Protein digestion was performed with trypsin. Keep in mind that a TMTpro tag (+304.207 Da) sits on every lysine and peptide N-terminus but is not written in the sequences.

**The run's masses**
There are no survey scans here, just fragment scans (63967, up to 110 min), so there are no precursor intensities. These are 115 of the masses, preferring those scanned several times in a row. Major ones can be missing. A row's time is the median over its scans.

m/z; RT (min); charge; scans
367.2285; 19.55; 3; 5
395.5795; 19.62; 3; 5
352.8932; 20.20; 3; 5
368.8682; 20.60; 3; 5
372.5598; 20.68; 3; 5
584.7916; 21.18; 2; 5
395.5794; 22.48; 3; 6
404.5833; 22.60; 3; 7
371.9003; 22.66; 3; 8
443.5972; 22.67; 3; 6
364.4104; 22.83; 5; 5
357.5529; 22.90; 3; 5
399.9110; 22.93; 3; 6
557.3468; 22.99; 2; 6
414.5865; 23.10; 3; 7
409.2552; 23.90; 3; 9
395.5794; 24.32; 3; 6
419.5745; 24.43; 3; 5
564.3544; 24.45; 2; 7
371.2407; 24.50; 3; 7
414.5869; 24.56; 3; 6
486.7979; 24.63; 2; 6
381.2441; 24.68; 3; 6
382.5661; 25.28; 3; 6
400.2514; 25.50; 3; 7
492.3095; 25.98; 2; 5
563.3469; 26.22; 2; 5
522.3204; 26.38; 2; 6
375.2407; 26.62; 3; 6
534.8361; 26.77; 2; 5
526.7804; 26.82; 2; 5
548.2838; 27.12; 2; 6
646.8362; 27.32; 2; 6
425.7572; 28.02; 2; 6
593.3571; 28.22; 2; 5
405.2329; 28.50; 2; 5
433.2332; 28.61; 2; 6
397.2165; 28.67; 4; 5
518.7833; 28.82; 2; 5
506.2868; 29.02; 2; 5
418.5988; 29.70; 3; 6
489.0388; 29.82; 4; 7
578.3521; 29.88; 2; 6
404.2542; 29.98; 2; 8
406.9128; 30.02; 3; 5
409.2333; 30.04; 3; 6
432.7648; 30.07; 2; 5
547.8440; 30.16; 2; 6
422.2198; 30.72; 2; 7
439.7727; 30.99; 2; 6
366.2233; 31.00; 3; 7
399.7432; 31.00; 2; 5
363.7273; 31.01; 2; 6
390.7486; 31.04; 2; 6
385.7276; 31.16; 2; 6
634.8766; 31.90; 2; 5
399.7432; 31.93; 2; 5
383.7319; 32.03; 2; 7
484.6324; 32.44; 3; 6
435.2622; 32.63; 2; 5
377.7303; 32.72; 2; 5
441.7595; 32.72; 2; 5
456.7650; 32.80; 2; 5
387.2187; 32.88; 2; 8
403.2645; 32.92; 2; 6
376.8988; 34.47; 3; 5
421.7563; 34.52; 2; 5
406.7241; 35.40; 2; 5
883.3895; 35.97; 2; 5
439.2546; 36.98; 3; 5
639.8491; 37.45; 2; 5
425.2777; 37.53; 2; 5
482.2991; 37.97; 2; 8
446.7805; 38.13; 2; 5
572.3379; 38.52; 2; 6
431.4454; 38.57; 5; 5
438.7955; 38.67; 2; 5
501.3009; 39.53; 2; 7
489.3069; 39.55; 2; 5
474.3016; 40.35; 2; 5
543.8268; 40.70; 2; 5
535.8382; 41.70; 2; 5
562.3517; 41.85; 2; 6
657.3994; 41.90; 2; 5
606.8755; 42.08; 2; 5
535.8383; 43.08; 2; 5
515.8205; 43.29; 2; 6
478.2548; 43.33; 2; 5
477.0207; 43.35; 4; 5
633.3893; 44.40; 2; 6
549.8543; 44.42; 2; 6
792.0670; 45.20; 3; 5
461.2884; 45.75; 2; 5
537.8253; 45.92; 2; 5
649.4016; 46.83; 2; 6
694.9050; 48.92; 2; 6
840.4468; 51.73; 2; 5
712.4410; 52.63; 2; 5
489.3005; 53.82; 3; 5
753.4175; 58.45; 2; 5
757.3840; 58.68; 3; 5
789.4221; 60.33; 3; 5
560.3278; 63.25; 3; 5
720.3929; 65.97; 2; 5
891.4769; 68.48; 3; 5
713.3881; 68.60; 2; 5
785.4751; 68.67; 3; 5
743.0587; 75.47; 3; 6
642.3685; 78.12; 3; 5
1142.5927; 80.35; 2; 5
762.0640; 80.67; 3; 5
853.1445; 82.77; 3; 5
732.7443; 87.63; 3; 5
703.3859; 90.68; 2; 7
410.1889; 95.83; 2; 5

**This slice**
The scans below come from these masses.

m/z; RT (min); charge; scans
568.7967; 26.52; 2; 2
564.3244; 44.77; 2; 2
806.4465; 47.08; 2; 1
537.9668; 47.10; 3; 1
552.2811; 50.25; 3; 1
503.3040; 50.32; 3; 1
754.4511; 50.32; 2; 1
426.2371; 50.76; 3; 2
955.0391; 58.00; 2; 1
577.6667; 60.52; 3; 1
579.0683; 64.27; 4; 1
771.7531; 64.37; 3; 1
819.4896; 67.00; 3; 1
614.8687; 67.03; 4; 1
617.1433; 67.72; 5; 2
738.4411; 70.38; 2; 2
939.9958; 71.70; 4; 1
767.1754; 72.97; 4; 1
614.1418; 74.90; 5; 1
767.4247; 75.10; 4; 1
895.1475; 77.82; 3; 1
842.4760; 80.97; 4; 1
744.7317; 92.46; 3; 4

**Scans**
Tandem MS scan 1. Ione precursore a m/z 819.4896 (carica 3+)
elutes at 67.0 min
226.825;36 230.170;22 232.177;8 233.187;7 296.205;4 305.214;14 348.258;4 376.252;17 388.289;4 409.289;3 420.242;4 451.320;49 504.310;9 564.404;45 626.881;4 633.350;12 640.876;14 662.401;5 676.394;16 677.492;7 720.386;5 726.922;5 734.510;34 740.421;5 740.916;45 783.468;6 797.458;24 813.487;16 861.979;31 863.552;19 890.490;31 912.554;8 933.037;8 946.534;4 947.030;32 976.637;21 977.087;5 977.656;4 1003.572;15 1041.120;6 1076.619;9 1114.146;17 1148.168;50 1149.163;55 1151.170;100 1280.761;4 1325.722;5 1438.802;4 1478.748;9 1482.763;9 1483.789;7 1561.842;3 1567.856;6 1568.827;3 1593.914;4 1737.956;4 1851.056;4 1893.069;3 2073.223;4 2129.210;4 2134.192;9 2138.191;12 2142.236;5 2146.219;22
Candidate sequences:
1) AQESQKAELEGIIK - 99%
Fragment ions:
305.214,cleaved tag
348.258,a1
376.252,b1
451.320,y1
504.310,b2
564.404,y2
633.350,b3
640.876,b6^2
676.394,b7^2
677.492,y3
720.386,b4
734.510,y4
740.916,b8^2
797.458,b9^2
813.487,prec-H2O^3
861.979,b10^2
863.552,y5
890.490,b11^2
912.554,y11^2
947.030,b12^2
976.637,y6
977.087,y12^2
1003.572,b13^2
1593.914,b9
1893.069,b12

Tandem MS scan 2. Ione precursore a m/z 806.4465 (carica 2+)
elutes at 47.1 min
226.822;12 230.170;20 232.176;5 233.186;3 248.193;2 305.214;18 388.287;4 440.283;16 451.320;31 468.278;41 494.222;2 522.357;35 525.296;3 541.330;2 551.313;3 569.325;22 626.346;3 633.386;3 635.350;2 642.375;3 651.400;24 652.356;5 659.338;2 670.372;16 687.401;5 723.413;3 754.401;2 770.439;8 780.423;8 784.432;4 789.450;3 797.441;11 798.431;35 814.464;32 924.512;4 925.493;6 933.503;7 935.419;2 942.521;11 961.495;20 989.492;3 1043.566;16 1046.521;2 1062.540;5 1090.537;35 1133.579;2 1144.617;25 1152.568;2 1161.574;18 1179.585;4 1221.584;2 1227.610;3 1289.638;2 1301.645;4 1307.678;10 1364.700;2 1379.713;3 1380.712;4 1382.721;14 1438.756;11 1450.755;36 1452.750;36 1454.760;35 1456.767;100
Candidate sequences:
1) YTTQYEAK - 99%
Fragment ions:
305.214,cleaved tag
440.283,a1
451.320,y1
468.278,b1
494.222,internal TTQY
522.357,y2
541.330,a2
551.313,b2-H2O
569.325,b2
633.386,y3-H2O
642.375,a3
651.400,y3
652.356,b3-H2O
670.372,b3
770.439,a4
780.423,b4-H2O
797.441,prec-H2O^2
798.431,b4
814.464,y4
924.512,y5-H2O
925.493,y5-NH3
933.503,a5
942.521,y5
961.495,b5
1043.566,y6
1062.540,a6
1090.537,b6
1133.579,a7
1144.617,y7
1161.574,b7

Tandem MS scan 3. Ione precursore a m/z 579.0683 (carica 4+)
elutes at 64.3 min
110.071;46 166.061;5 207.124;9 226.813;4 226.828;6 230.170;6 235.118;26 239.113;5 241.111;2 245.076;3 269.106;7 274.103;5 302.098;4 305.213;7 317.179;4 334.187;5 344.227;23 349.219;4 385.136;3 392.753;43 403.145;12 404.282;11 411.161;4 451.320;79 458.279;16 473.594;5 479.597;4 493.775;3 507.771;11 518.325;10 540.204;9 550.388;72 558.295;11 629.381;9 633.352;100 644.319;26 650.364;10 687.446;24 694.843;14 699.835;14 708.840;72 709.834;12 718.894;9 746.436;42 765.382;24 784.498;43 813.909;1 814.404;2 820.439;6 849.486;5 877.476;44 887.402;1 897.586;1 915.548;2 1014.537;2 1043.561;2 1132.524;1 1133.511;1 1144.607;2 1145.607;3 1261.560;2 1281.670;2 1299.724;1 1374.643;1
Candidate sequences:
1) VNDIMHTGDEIPHVK - 99%
Fragment ions:
110.071,Imm-H
207.124,internal PH-CO
235.118,internal PH
239.113,internal HT
241.111,internal MH-CO
245.076,internal DE
269.106,internal MH
274.103,internal TGD
302.098,internal GDE
305.213,cleaved tag
334.187,internal PHV
344.227,y3^2
392.753,y4^2
403.145,internal TGDE
404.282,b1
411.161,internal HTGD
451.320,y1
479.597,y10^3
507.771,b6^2
518.325,b2
550.388,y2
558.295,b7^2
633.352,b3
644.319,b9^2
650.364,y9^2
687.446,y3
699.835,b10-H2O^2
708.840,b10^2
718.894,y10^2
746.436,b4
765.382,b11^2
784.498,y4
813.909,b12^2
814.404,b12^2 13C
849.486,a5
877.476,b5
897.586,y5
1014.537,b6
1299.724,y9

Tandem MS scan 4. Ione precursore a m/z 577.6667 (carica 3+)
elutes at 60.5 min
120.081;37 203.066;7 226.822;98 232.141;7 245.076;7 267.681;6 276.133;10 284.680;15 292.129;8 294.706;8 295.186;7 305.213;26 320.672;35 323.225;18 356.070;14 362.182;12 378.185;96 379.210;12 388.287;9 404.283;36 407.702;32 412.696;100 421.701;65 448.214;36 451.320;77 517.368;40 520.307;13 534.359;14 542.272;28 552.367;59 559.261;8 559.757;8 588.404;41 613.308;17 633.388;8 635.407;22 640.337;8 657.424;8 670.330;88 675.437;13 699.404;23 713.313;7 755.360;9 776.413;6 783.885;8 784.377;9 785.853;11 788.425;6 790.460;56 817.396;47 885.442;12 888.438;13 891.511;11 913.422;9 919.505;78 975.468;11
Candidate sequences:
1) VIASDELM(+15.99)TK - 99%
Fragment ions:
267.681,y2-H2O^2
305.213,cleaved tag
404.283,b1
451.320,y1
517.368,b2
534.359,y2-H2O
552.367,y2
588.404,b3
635.407,y3-CH4SO
657.424,b4-H2O
675.437,b4
699.404,y3
790.460,b5
891.511,a6
919.505,b6

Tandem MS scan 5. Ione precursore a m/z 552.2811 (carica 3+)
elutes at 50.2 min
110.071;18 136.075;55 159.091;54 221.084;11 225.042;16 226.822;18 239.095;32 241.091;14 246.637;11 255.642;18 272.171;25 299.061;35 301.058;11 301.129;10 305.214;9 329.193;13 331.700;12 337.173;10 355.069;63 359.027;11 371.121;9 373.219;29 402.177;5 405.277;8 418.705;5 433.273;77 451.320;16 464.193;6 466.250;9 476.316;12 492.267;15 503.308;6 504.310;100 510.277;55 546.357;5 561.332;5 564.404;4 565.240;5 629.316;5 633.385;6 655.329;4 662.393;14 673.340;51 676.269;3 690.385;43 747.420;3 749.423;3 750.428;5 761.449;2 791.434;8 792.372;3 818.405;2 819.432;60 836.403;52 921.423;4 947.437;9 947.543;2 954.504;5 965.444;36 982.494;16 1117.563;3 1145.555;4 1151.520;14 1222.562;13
Candidate sequences:
1) QAWEYYHTPR - 99%
Fragment ions:
110.071,Imm-H
136.075,Imm-Y
159.091,Imm-W
246.637,y4-H2O^2
255.642,y4^2
272.171,y2
301.129,internal YH
305.214,cleaved tag
337.173,y5^2
373.219,y3
402.177,internal YHT
405.277,a1
418.705,y6^2
433.273,b1
464.193,internal YYH
476.316,a2
492.267,y4-H2O
504.310,b2
510.277,y4
565.240,internal YYHT
655.329,y5-H2O
662.393,a3
673.340,y5
690.385,b3
791.434,a4
819.432,b4
836.403,y6
947.437,y7-H2O
954.504,a5
965.444,y7
982.494,b5
1117.563,a6
1145.555,b6
1151.520,y8
1222.562,y9

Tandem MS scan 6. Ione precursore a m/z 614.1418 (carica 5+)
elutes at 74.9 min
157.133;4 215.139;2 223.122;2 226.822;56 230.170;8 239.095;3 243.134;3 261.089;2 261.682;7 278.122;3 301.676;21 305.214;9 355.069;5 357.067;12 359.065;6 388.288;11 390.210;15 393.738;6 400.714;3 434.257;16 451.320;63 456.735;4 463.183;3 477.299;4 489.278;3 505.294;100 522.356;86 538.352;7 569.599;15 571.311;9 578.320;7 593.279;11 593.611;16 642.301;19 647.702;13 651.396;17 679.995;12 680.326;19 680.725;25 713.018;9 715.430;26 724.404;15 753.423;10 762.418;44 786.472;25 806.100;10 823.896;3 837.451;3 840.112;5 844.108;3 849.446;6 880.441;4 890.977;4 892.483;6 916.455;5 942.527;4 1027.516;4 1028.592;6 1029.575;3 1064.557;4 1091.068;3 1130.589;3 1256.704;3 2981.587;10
Candidate sequences:
1) EAPLAIELDHDKVMNMQ(+0.98)AK - 98%
Fragment ions:
215.139,internal IE-CO
243.134,internal IE
261.089,internal MQ(+0.98)
261.682,y2^2
305.214,cleaved tag
434.257,b1
451.320,y1
477.299,a2
505.294,b2
522.356,y2
647.702,b12^3
651.396,y3
680.725,b13^3
715.430,b4
724.404,b14^3
762.418,b15^3
786.472,b5
806.100,b16^3
1027.516,y6
1028.592,b7
1256.704,b9

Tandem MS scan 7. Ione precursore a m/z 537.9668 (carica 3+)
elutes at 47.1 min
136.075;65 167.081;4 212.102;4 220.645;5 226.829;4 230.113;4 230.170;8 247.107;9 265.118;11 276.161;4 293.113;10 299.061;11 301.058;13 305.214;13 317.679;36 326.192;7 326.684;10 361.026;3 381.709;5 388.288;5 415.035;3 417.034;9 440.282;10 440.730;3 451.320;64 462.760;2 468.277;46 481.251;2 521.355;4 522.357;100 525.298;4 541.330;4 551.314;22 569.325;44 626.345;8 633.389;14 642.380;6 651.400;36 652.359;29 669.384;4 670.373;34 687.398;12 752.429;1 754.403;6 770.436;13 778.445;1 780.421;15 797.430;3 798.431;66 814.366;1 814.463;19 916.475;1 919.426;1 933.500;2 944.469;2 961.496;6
Same neutral mass as scan 2, in a different charge state and at about the same time. Recurring here: that scan's b2, b3, b4, b5, y1, y2, y3 and y4.
Candidate sequences:
1) YTTQYEAK - 99%
Fragment ions:
136.075,Imm-Y
212.102,internal TQ-H2O
230.113,internal TQ
265.118,internal YE-CO
293.113,internal YE
305.214,cleaved tag
440.282,a1
451.320,y1
462.760,y5-H2O^2
468.277,b1
522.357,y2
541.330,a2
551.314,b2-H2O
569.325,b2
633.389,y3-H2O
642.380,a3
651.400,y3
652.359,b3-H2O
670.373,b3
770.436,a4
780.421,b4-H2O
797.430,y4-NH3
798.431,b4
814.463,y4
933.500,a5
944.469,b5-NH3
961.496,b5

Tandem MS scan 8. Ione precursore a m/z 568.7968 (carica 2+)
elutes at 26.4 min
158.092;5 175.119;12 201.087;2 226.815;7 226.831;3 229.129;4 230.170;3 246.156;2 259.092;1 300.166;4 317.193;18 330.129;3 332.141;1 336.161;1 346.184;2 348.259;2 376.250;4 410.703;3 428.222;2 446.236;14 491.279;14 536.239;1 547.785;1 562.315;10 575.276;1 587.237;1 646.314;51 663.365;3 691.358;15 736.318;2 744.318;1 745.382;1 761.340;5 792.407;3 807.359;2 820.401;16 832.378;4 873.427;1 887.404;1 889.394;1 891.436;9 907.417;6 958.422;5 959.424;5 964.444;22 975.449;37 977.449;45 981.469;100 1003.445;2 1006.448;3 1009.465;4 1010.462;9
Candidate sequences:
1) ADAEEAAR - 99%
Fragment ions:
158.092,y1-NH3
175.119,y1
201.087,internal AE
229.129,y2-NH3
246.156,y2
259.092,internal EE
300.166,y3-NH3
317.193,y3
330.129,internal AEE
348.259,a1
376.250,b1
428.222,y4-H2O
446.236,y4
491.279,b2
562.315,b3
575.276,y5
646.314,y6
663.365,a4
691.358,b4
744.318,y7-NH3
761.340,y7
792.407,a5
820.401,b5
873.427,b6-H2O
891.436,b6

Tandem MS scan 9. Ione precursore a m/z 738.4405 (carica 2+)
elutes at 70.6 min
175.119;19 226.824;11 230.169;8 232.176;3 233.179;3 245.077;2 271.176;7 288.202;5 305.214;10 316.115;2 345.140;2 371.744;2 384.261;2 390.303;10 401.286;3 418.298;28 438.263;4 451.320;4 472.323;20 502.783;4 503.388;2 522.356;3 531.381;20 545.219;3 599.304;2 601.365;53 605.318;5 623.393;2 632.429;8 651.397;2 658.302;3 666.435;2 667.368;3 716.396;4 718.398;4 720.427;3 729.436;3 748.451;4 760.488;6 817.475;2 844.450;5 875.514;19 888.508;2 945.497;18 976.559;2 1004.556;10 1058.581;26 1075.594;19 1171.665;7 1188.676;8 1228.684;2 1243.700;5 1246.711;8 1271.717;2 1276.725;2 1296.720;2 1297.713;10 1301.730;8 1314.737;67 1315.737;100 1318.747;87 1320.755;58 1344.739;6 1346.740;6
Candidate sequences:
1) LITQDEAILR - 99%
Fragment ions:
175.119,y1
271.176,y2-NH3
288.202,y2
305.214,cleaved tag
316.115,internal DEA
345.140,internal TQD
384.261,y3-NH3
390.303,a1
401.286,y3
418.298,b1
472.323,y4
503.388,a2
531.381,b2
601.365,y5
632.429,b3
716.396,y6
729.436,prec-H2O^2
760.488,b4
844.450,y7
875.514,b5
945.497,y8
976.559,a6
1004.556,b6
1058.581,y9
1075.594,b7
1188.676,b8
Probably co-isolated: DNAIVAPSVTLNTATVTNNPEAK [z=4] - y1 451.320, y2 522.356, b3 605.318, y3 651.397, y4 748.451, b5 817.475, b6 888.508, b9 1171.665

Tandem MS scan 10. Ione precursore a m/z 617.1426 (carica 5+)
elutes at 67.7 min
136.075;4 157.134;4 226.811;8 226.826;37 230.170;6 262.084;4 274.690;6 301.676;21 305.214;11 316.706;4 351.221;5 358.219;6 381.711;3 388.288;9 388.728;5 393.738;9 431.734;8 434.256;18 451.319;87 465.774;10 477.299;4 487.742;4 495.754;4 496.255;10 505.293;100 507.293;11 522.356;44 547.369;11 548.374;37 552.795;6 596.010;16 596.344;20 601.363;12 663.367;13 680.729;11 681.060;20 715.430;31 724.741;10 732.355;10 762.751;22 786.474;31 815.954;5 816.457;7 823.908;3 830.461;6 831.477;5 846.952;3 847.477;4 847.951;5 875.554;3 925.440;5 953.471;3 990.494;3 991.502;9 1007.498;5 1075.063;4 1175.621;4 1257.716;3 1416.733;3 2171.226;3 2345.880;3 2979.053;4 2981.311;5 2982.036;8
Candidate sequences:
1) EAPLAIELDHDKVM(+15.99)NMQAK - 45%
2) EAPLAIELDHDKVMNM(+15.99)QAK - 45%
Localization is not certain.
Fragment ions (first sequence):
262.084,internal M(+15.99)N
305.214,cleaved tag
434.256,b1
451.319,y1
477.299,a2
505.293,b2
522.356,y2
680.729,b13^3
681.060,b13^3 13C
715.430,b4
786.474,b5
1175.621,y15-NH3^2

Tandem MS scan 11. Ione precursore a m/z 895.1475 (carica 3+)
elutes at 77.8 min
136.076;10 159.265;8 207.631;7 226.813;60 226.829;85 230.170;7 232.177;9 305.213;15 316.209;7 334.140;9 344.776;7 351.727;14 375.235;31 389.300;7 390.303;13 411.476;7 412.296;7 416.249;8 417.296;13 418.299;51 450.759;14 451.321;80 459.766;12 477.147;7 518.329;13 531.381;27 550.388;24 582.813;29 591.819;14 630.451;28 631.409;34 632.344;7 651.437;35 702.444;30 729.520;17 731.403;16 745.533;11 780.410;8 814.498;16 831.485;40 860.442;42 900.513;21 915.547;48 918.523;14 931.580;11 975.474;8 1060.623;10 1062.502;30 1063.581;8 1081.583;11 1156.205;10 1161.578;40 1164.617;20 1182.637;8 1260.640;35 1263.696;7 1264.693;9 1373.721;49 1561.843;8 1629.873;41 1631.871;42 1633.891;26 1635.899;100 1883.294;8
Candidate sequences:
1) NVLAESYTVSDDGITYTVK - 99%
Fragment ions:
136.076,Imm-Y
305.213,cleaved tag
451.321,y1
518.329,b2
550.388,y2
631.409,b3
651.437,y3
702.444,b4
814.498,y4
831.485,b5
900.513,b6-H2O
915.547,y5
918.523,b6
1063.581,b7-H2O
1081.583,b7
1164.617,b8-H2O
1182.637,b8
1263.696,b9-H2O
1264.693,b9-H2O 13C
Probably co-isolated: IIVVSDEVAADTVR [z=2] - y3 375.235, b2 531.381, b3 630.451, b4 729.520, y7 731.403, y8 860.442, b6 931.580, y9 975.474, b7 1060.623, y10 1062.502, y11 1161.578, y12 1260.640, y13 1373.721

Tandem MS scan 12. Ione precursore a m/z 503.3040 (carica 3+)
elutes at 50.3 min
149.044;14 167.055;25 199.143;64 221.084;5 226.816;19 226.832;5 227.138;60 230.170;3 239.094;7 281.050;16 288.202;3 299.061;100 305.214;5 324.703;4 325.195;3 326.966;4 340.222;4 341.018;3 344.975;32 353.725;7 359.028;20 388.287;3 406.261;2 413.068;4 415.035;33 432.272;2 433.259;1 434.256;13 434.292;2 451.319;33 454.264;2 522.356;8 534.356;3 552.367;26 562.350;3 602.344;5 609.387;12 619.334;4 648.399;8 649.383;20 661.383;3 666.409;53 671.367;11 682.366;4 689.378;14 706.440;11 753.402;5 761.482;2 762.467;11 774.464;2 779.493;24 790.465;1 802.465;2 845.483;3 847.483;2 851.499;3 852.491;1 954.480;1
Candidate sequences:
1) EPASIPSAK - 99%
Fragment ions:
305.214,cleaved tag
353.725,y4^2
406.261,a1
434.256,b1
434.292,y1-NH3
451.319,y1
522.356,y2
602.344,b3
609.387,y3
661.383,a4
671.367,b4-H2O
689.378,b4
706.440,y4
774.464,a5
802.465,b5

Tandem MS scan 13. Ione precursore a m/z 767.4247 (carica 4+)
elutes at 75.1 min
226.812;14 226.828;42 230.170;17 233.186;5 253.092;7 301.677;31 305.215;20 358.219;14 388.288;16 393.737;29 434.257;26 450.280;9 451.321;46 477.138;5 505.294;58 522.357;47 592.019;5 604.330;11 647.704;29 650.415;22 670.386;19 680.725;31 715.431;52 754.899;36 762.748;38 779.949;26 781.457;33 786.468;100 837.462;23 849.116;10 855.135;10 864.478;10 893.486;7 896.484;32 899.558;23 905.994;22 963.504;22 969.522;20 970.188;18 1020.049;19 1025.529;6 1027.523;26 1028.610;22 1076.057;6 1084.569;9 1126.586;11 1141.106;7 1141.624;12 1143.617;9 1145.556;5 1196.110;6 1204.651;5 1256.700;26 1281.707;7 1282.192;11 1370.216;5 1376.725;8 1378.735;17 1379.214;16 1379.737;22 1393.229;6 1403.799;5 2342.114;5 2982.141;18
The same neutral mass as scan 6, in a different charge state and at about the same time. A modification may sit on another residue here, which would move the fragments between the two sites. Recurring here: that scan's b4, b5, b9, b12^3, b13^3, y1, y2 and y6.
Candidate sequences:
1) EAPLAIELDHDKVMN(+0.98)MQAK - 99%
Fragment ions:
253.092,internal DH
305.215,cleaved tag
434.257,b1
451.321,y1
505.294,b2
522.357,y2
604.330,y10^3
647.704,b12^3
650.415,y3
680.725,b13^3
715.431,b4
754.899,b11^2
762.748,b15^3
779.949,y8^2
781.457,y4
786.468,b5
837.462,y9^2
849.116,b17^3
896.484,y5
899.558,b6
905.994,y10^2
963.504,y11^2
1020.049,y12^2
1027.523,y6
1076.057,y13-NH3^2
1084.569,y13^2
1126.586,y7
1141.106,y14^2
1143.617,b15^2
1256.700,b9
1281.707,y17^2

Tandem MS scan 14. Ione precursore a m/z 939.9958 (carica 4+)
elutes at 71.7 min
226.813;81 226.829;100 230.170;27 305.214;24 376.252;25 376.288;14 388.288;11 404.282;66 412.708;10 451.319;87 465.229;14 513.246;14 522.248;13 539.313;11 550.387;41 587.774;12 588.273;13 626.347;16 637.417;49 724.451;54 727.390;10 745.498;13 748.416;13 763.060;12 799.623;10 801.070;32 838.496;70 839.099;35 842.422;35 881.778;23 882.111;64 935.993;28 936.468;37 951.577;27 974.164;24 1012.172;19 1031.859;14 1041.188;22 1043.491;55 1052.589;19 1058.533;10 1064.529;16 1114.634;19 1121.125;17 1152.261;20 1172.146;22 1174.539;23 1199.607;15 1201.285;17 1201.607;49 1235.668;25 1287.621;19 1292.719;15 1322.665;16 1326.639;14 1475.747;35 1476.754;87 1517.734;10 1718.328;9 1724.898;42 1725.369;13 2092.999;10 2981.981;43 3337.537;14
Candidate sequences:
1) AYSTDSNMLGATHEAKDLEYLNSSVK - 99%
Fragment ions:
305.214,cleaved tag
376.252,b1
451.319,y1
539.313,b2
550.387,y2
626.347,b3
637.417,y3
724.451,y4
727.390,b4
748.416,internal EAKD
801.070,b17^3
838.496,y5
842.422,b5
881.778,b19^3
882.111,b19^3 13C
951.577,y6
1043.491,b7
1052.589,y13^2
1114.634,y7
1121.125,y14^2
1174.539,b8
1235.668,y17^2
1287.621,b9
1326.639,b10-H2O

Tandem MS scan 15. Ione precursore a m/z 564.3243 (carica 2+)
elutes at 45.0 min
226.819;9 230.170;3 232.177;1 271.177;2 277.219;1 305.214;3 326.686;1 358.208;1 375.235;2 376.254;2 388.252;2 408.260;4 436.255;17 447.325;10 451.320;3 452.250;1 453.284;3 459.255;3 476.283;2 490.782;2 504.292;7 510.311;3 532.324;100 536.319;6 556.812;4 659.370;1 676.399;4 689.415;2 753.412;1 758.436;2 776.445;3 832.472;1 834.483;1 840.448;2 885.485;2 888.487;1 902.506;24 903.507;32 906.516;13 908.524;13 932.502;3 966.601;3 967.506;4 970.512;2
Candidate sequences:
1) M(+15.99)ISTSLR - 90%
Fragment ions:
271.177,y2-NH3
305.214,cleaved tag
358.208,y3-NH3
375.235,y3
452.250,b1
459.255,y4-NH3
476.283,y4
532.324,prec-CH4SO^2
659.370,y6-NH3
676.399,y6
689.415,b4-CH4SO
753.412,b4
776.445,b5-CH4SO
840.448,b5

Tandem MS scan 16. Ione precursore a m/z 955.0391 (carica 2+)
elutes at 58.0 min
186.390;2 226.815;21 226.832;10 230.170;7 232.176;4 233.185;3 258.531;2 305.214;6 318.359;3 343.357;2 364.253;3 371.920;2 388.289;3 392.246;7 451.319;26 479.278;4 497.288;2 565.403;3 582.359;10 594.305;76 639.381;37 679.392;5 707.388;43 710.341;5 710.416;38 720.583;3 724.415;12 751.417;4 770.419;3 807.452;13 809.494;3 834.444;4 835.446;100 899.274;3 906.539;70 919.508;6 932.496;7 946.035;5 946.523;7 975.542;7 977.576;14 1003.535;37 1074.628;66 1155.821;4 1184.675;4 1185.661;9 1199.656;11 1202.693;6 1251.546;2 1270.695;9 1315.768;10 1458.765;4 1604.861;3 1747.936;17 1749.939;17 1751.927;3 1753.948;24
Candidate sequences:
1) SSDIQPAPVAGMK - 99%
Fragment ions:
305.214,cleaved tag
364.253,a1
392.246,b1
451.319,y1
479.278,b2
582.359,y2
594.305,b3
639.381,y3
679.392,a4
707.388,b4
710.416,y4
807.452,a5
835.446,b5
906.539,y6
932.496,b6
946.035,prec-H2O^2
946.523,prec-NH3^2
975.542,a7
977.576,y7
1003.535,b7
1074.628,y8
1185.661,y9-NH3
1199.656,b9
1202.693,y9
1270.695,b10
1315.768,y10
1458.765,b12

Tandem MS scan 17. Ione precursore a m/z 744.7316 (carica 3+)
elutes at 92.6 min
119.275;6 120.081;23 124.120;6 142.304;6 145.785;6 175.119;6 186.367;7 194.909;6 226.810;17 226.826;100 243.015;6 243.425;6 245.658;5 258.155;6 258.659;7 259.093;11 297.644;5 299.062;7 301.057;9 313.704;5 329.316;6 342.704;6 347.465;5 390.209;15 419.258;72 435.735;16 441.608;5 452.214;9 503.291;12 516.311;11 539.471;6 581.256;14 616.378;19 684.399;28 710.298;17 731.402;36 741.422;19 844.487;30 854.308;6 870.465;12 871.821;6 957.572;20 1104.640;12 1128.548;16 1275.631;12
Candidate sequences:
1) NPPAGEEEFLLDLLTNR - 99%
Fragment ions:
120.081,Imm-F
175.119,y1
259.093,internal EE
390.209,y3
419.258,b1
452.214,internal PPAGE
503.291,y4
516.311,b2
581.256,internal PPAGEE
616.378,y5
684.399,b4
731.402,y6
741.422,b5
844.487,y7
870.465,b6
957.572,y8
1104.640,y9
1128.548,b8

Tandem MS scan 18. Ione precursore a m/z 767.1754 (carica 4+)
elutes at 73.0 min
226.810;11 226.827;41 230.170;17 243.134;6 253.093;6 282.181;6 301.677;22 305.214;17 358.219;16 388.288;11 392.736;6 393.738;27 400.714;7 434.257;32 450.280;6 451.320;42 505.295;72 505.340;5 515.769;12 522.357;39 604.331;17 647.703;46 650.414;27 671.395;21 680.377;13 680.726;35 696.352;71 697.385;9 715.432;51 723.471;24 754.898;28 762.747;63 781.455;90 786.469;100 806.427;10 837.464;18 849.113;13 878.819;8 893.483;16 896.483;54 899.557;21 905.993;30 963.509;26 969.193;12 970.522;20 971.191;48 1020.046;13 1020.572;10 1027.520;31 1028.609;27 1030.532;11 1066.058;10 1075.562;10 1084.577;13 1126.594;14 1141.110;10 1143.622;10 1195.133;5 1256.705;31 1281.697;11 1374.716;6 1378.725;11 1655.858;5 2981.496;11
Relative to scan 13, the neutral mass is about 1.00 Da lighter. Recurring here: that scan's b9, b11^2, b12^3, b13^3, y1, y2, y3 and y4.
Candidate sequences:
1) EAPLAIELDHDKVMNMQAK - 98%
Fragment ions:
243.134,internal IE
253.093,internal DH
282.181,internal APL
305.214,cleaved tag
434.257,b1
451.320,y1
505.295,b2
522.357,y2
647.703,b12^3
650.414,y3
680.726,b13^3
697.385,b10^2
715.432,b4
754.898,b11^2
781.455,y4
786.469,b5
899.557,b6
1075.562,y13-NH3^2
1256.705,b9

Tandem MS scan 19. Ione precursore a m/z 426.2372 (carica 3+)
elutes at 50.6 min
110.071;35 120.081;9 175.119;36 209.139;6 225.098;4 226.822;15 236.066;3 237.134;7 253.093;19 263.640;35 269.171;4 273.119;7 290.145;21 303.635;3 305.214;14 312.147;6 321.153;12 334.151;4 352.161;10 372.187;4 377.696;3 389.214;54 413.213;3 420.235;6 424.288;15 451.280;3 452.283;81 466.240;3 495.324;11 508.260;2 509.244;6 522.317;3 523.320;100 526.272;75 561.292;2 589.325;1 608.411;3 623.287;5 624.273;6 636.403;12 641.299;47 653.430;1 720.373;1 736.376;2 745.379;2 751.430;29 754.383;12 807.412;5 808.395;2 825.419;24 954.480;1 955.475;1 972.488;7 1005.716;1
Candidate sequences:
1) FAIDHVDR - 99%
Fragment ions:
110.071,Imm-H
120.081,Imm-F
175.119,y1
209.139,internal HV-CO
225.098,internal DH-CO
237.134,internal HV
253.093,internal DH
263.640,y4^2
273.119,y2-NH3
290.145,y2
305.214,cleaved tag
312.147,y5-H2O^2
321.153,y5^2
352.161,internal DHV
372.187,y3-NH3
377.696,y6^2
389.214,y3
413.213,y7^2
420.235,prec-H2O^3
424.288,a1
452.283,b1
495.324,a2
508.260,y4-H2O
509.244,y4-NH3
523.320,b2
526.272,y4
608.411,a3
623.287,y5-H2O
624.273,y5-NH3
636.403,b3
641.299,y5
736.376,y6-H2O
751.430,b4
754.383,y6
807.412,y7-H2O
808.395,y7-NH3
825.419,y7

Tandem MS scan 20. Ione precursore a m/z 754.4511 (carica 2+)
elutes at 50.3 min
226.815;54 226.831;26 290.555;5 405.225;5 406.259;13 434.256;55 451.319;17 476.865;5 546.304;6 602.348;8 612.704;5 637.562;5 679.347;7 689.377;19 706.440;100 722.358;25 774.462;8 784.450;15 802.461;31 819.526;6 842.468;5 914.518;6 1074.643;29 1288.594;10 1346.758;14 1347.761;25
The same neutral mass as scan 12, at another charge and at about the same time. Shared peaks include that scan's b1, b3, b4, b5, y1 and y4.
Candidate sequences:
1) EPASIPSAK - 99%
Fragment ions:
406.259,a1
434.256,b1
451.319,y1
602.348,b3
689.377,b4
706.440,y4
774.462,a5
784.450,b5-H2O
802.461,b5
819.526,y5
1074.643,y8

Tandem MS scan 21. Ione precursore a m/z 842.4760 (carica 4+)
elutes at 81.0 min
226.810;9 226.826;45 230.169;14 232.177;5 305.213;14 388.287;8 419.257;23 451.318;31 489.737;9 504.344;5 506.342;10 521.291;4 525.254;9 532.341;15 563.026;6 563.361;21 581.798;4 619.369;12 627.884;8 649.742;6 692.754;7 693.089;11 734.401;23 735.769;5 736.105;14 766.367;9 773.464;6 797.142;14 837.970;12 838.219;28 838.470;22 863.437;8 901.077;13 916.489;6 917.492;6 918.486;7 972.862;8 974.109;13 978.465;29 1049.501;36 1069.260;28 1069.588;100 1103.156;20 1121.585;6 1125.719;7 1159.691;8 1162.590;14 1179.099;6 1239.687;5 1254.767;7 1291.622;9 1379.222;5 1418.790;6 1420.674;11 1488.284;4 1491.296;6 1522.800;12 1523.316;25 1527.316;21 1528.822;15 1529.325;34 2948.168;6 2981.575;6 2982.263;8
Candidate sequences:
1) NLSDEDAIEEFLKENQKK - 99%
Fragment ions:
305.213,cleaved tag
419.257,b1
451.318,y1
504.344,a2
506.342,y3^2
532.341,b2
563.026,y6^3
563.361,y4^2
619.369,b3
627.884,y5^2
649.742,y8^3
692.754,y9^3
693.089,y9^3 13C
734.401,b4
735.769,y10^3
773.464,y11^3
797.142,y12^3
837.970,prec-H2O^4
838.219,prec-NH3^4
838.470,prec-NH3^4 13C
863.437,b5
972.862,b17^3
974.109,y8^2
978.465,b6
1049.501,b7
1103.156,y10^2
1121.585,b14^2
1125.719,y4
1159.691,y11^2
1162.590,b8
1254.767,y5
1291.622,b9
1420.674,b10

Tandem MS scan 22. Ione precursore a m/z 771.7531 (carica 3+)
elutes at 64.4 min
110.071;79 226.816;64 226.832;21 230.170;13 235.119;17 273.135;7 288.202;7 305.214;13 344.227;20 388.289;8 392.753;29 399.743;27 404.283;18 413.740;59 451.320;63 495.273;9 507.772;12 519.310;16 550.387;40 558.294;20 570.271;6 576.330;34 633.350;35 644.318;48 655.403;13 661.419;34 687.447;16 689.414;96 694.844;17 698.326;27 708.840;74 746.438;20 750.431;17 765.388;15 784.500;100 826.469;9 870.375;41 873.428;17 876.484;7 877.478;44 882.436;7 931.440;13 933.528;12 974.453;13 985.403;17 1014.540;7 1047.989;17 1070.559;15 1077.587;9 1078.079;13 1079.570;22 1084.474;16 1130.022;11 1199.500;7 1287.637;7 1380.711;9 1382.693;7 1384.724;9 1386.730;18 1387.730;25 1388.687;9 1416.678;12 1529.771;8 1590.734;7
Same neutral mass as scan 3, in a different charge state and at about the same time. The peaks in common include scan 3's b10^2, b11^2, y1, y2, y3, y3^2, y4 and y4^2.
Candidate sequences:
1) VNDIMHTGDEIPHVK - 98%
Fragment ions:
110.071,Imm-H
235.119,internal PH
305.214,cleaved tag
344.227,y3^2
392.753,y4^2
404.283,b1
451.320,y1
507.772,b6^2
550.387,y2
558.294,b7^2
633.350,b3
644.318,b9^2
687.447,y3
708.840,b10^2
746.438,b4
765.388,b11^2
784.500,y4
873.428,b13-H2O^2
877.478,b5
882.436,b13^2
1014.540,b6
1287.637,b9
1388.687,a10
1416.678,b10
1529.771,b11
Probably co-isolated: VDGLHYFSDNKDVDGDQTYMR [z=4] - b2 519.310, y4 570.271, b3 576.330, b4 689.414, y5 698.326, b5 826.469, y7 870.375, y8 985.403, y9 1084.474, y10 1199.500

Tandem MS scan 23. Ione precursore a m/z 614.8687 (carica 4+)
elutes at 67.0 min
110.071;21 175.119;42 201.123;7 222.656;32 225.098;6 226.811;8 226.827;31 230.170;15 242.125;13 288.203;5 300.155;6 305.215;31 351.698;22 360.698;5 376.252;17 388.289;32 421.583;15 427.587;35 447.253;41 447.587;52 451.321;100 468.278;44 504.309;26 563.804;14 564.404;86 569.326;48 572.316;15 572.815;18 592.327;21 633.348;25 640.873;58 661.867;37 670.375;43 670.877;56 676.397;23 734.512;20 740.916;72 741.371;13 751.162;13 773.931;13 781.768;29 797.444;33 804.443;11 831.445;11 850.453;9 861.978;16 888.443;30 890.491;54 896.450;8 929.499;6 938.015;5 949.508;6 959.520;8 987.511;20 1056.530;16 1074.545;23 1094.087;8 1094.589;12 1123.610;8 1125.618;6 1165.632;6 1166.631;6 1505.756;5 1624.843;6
Same neutral mass as scan 1, in a different charge state and at about the same time. The peaks in common include that scan's b6^2, b7^2, b8^2, b10^2, b11^2, y1, y2 and y4.
Candidate sequences:
1) AQESQKAELEGIIK - 99%
Fragment ions:
300.155,internal LEG
305.215,cleaved tag
376.252,b1
451.321,y1
504.309,b2
564.404,y2
633.348,b3
640.873,b6^2
676.397,b7^2
734.512,y4
740.916,b8^2
861.978,b10^2
890.491,b11^2

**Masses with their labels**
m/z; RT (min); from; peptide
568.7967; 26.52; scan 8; ADAEEAAR
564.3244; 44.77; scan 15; M(+15.99)ISTSLR
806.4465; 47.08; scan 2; YTTQYEAK
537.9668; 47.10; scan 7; YTTQYEAK
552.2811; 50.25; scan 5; QAWEYYHTPR
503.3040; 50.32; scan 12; EPASIPSAK
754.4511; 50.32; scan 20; EPASIPSAK
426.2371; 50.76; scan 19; FAIDHVDR
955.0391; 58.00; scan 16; SSDIQPAPVAGMK
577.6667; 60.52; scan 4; VIASDELM(+15.99)TK
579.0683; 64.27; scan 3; VNDIMHTGDEIPHVK
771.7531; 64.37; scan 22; VNDIMHTGDEIPHVK
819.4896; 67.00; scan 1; AQESQKAELEGIIK
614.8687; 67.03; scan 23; AQESQKAELEGIIK
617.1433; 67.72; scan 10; EAPLAIELDHDKVM(+15.99)NMQAK (site uncertain)
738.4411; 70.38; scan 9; LITQDEAILR
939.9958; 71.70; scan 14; AYSTDSNMLGATHEAKDLEYLNSSVK
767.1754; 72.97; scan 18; EAPLAIELDHDKVMNMQAK
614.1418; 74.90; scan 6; EAPLAIELDHDKVMNMQ(+0.98)AK
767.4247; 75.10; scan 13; EAPLAIELDHDKVMN(+0.98)MQAK
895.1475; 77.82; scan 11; NVLAESYTVSDDGITYTVK
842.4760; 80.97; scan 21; NLSDEDAIEEFLKENQKK
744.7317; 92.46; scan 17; NPPAGEEEFLLDLLTNR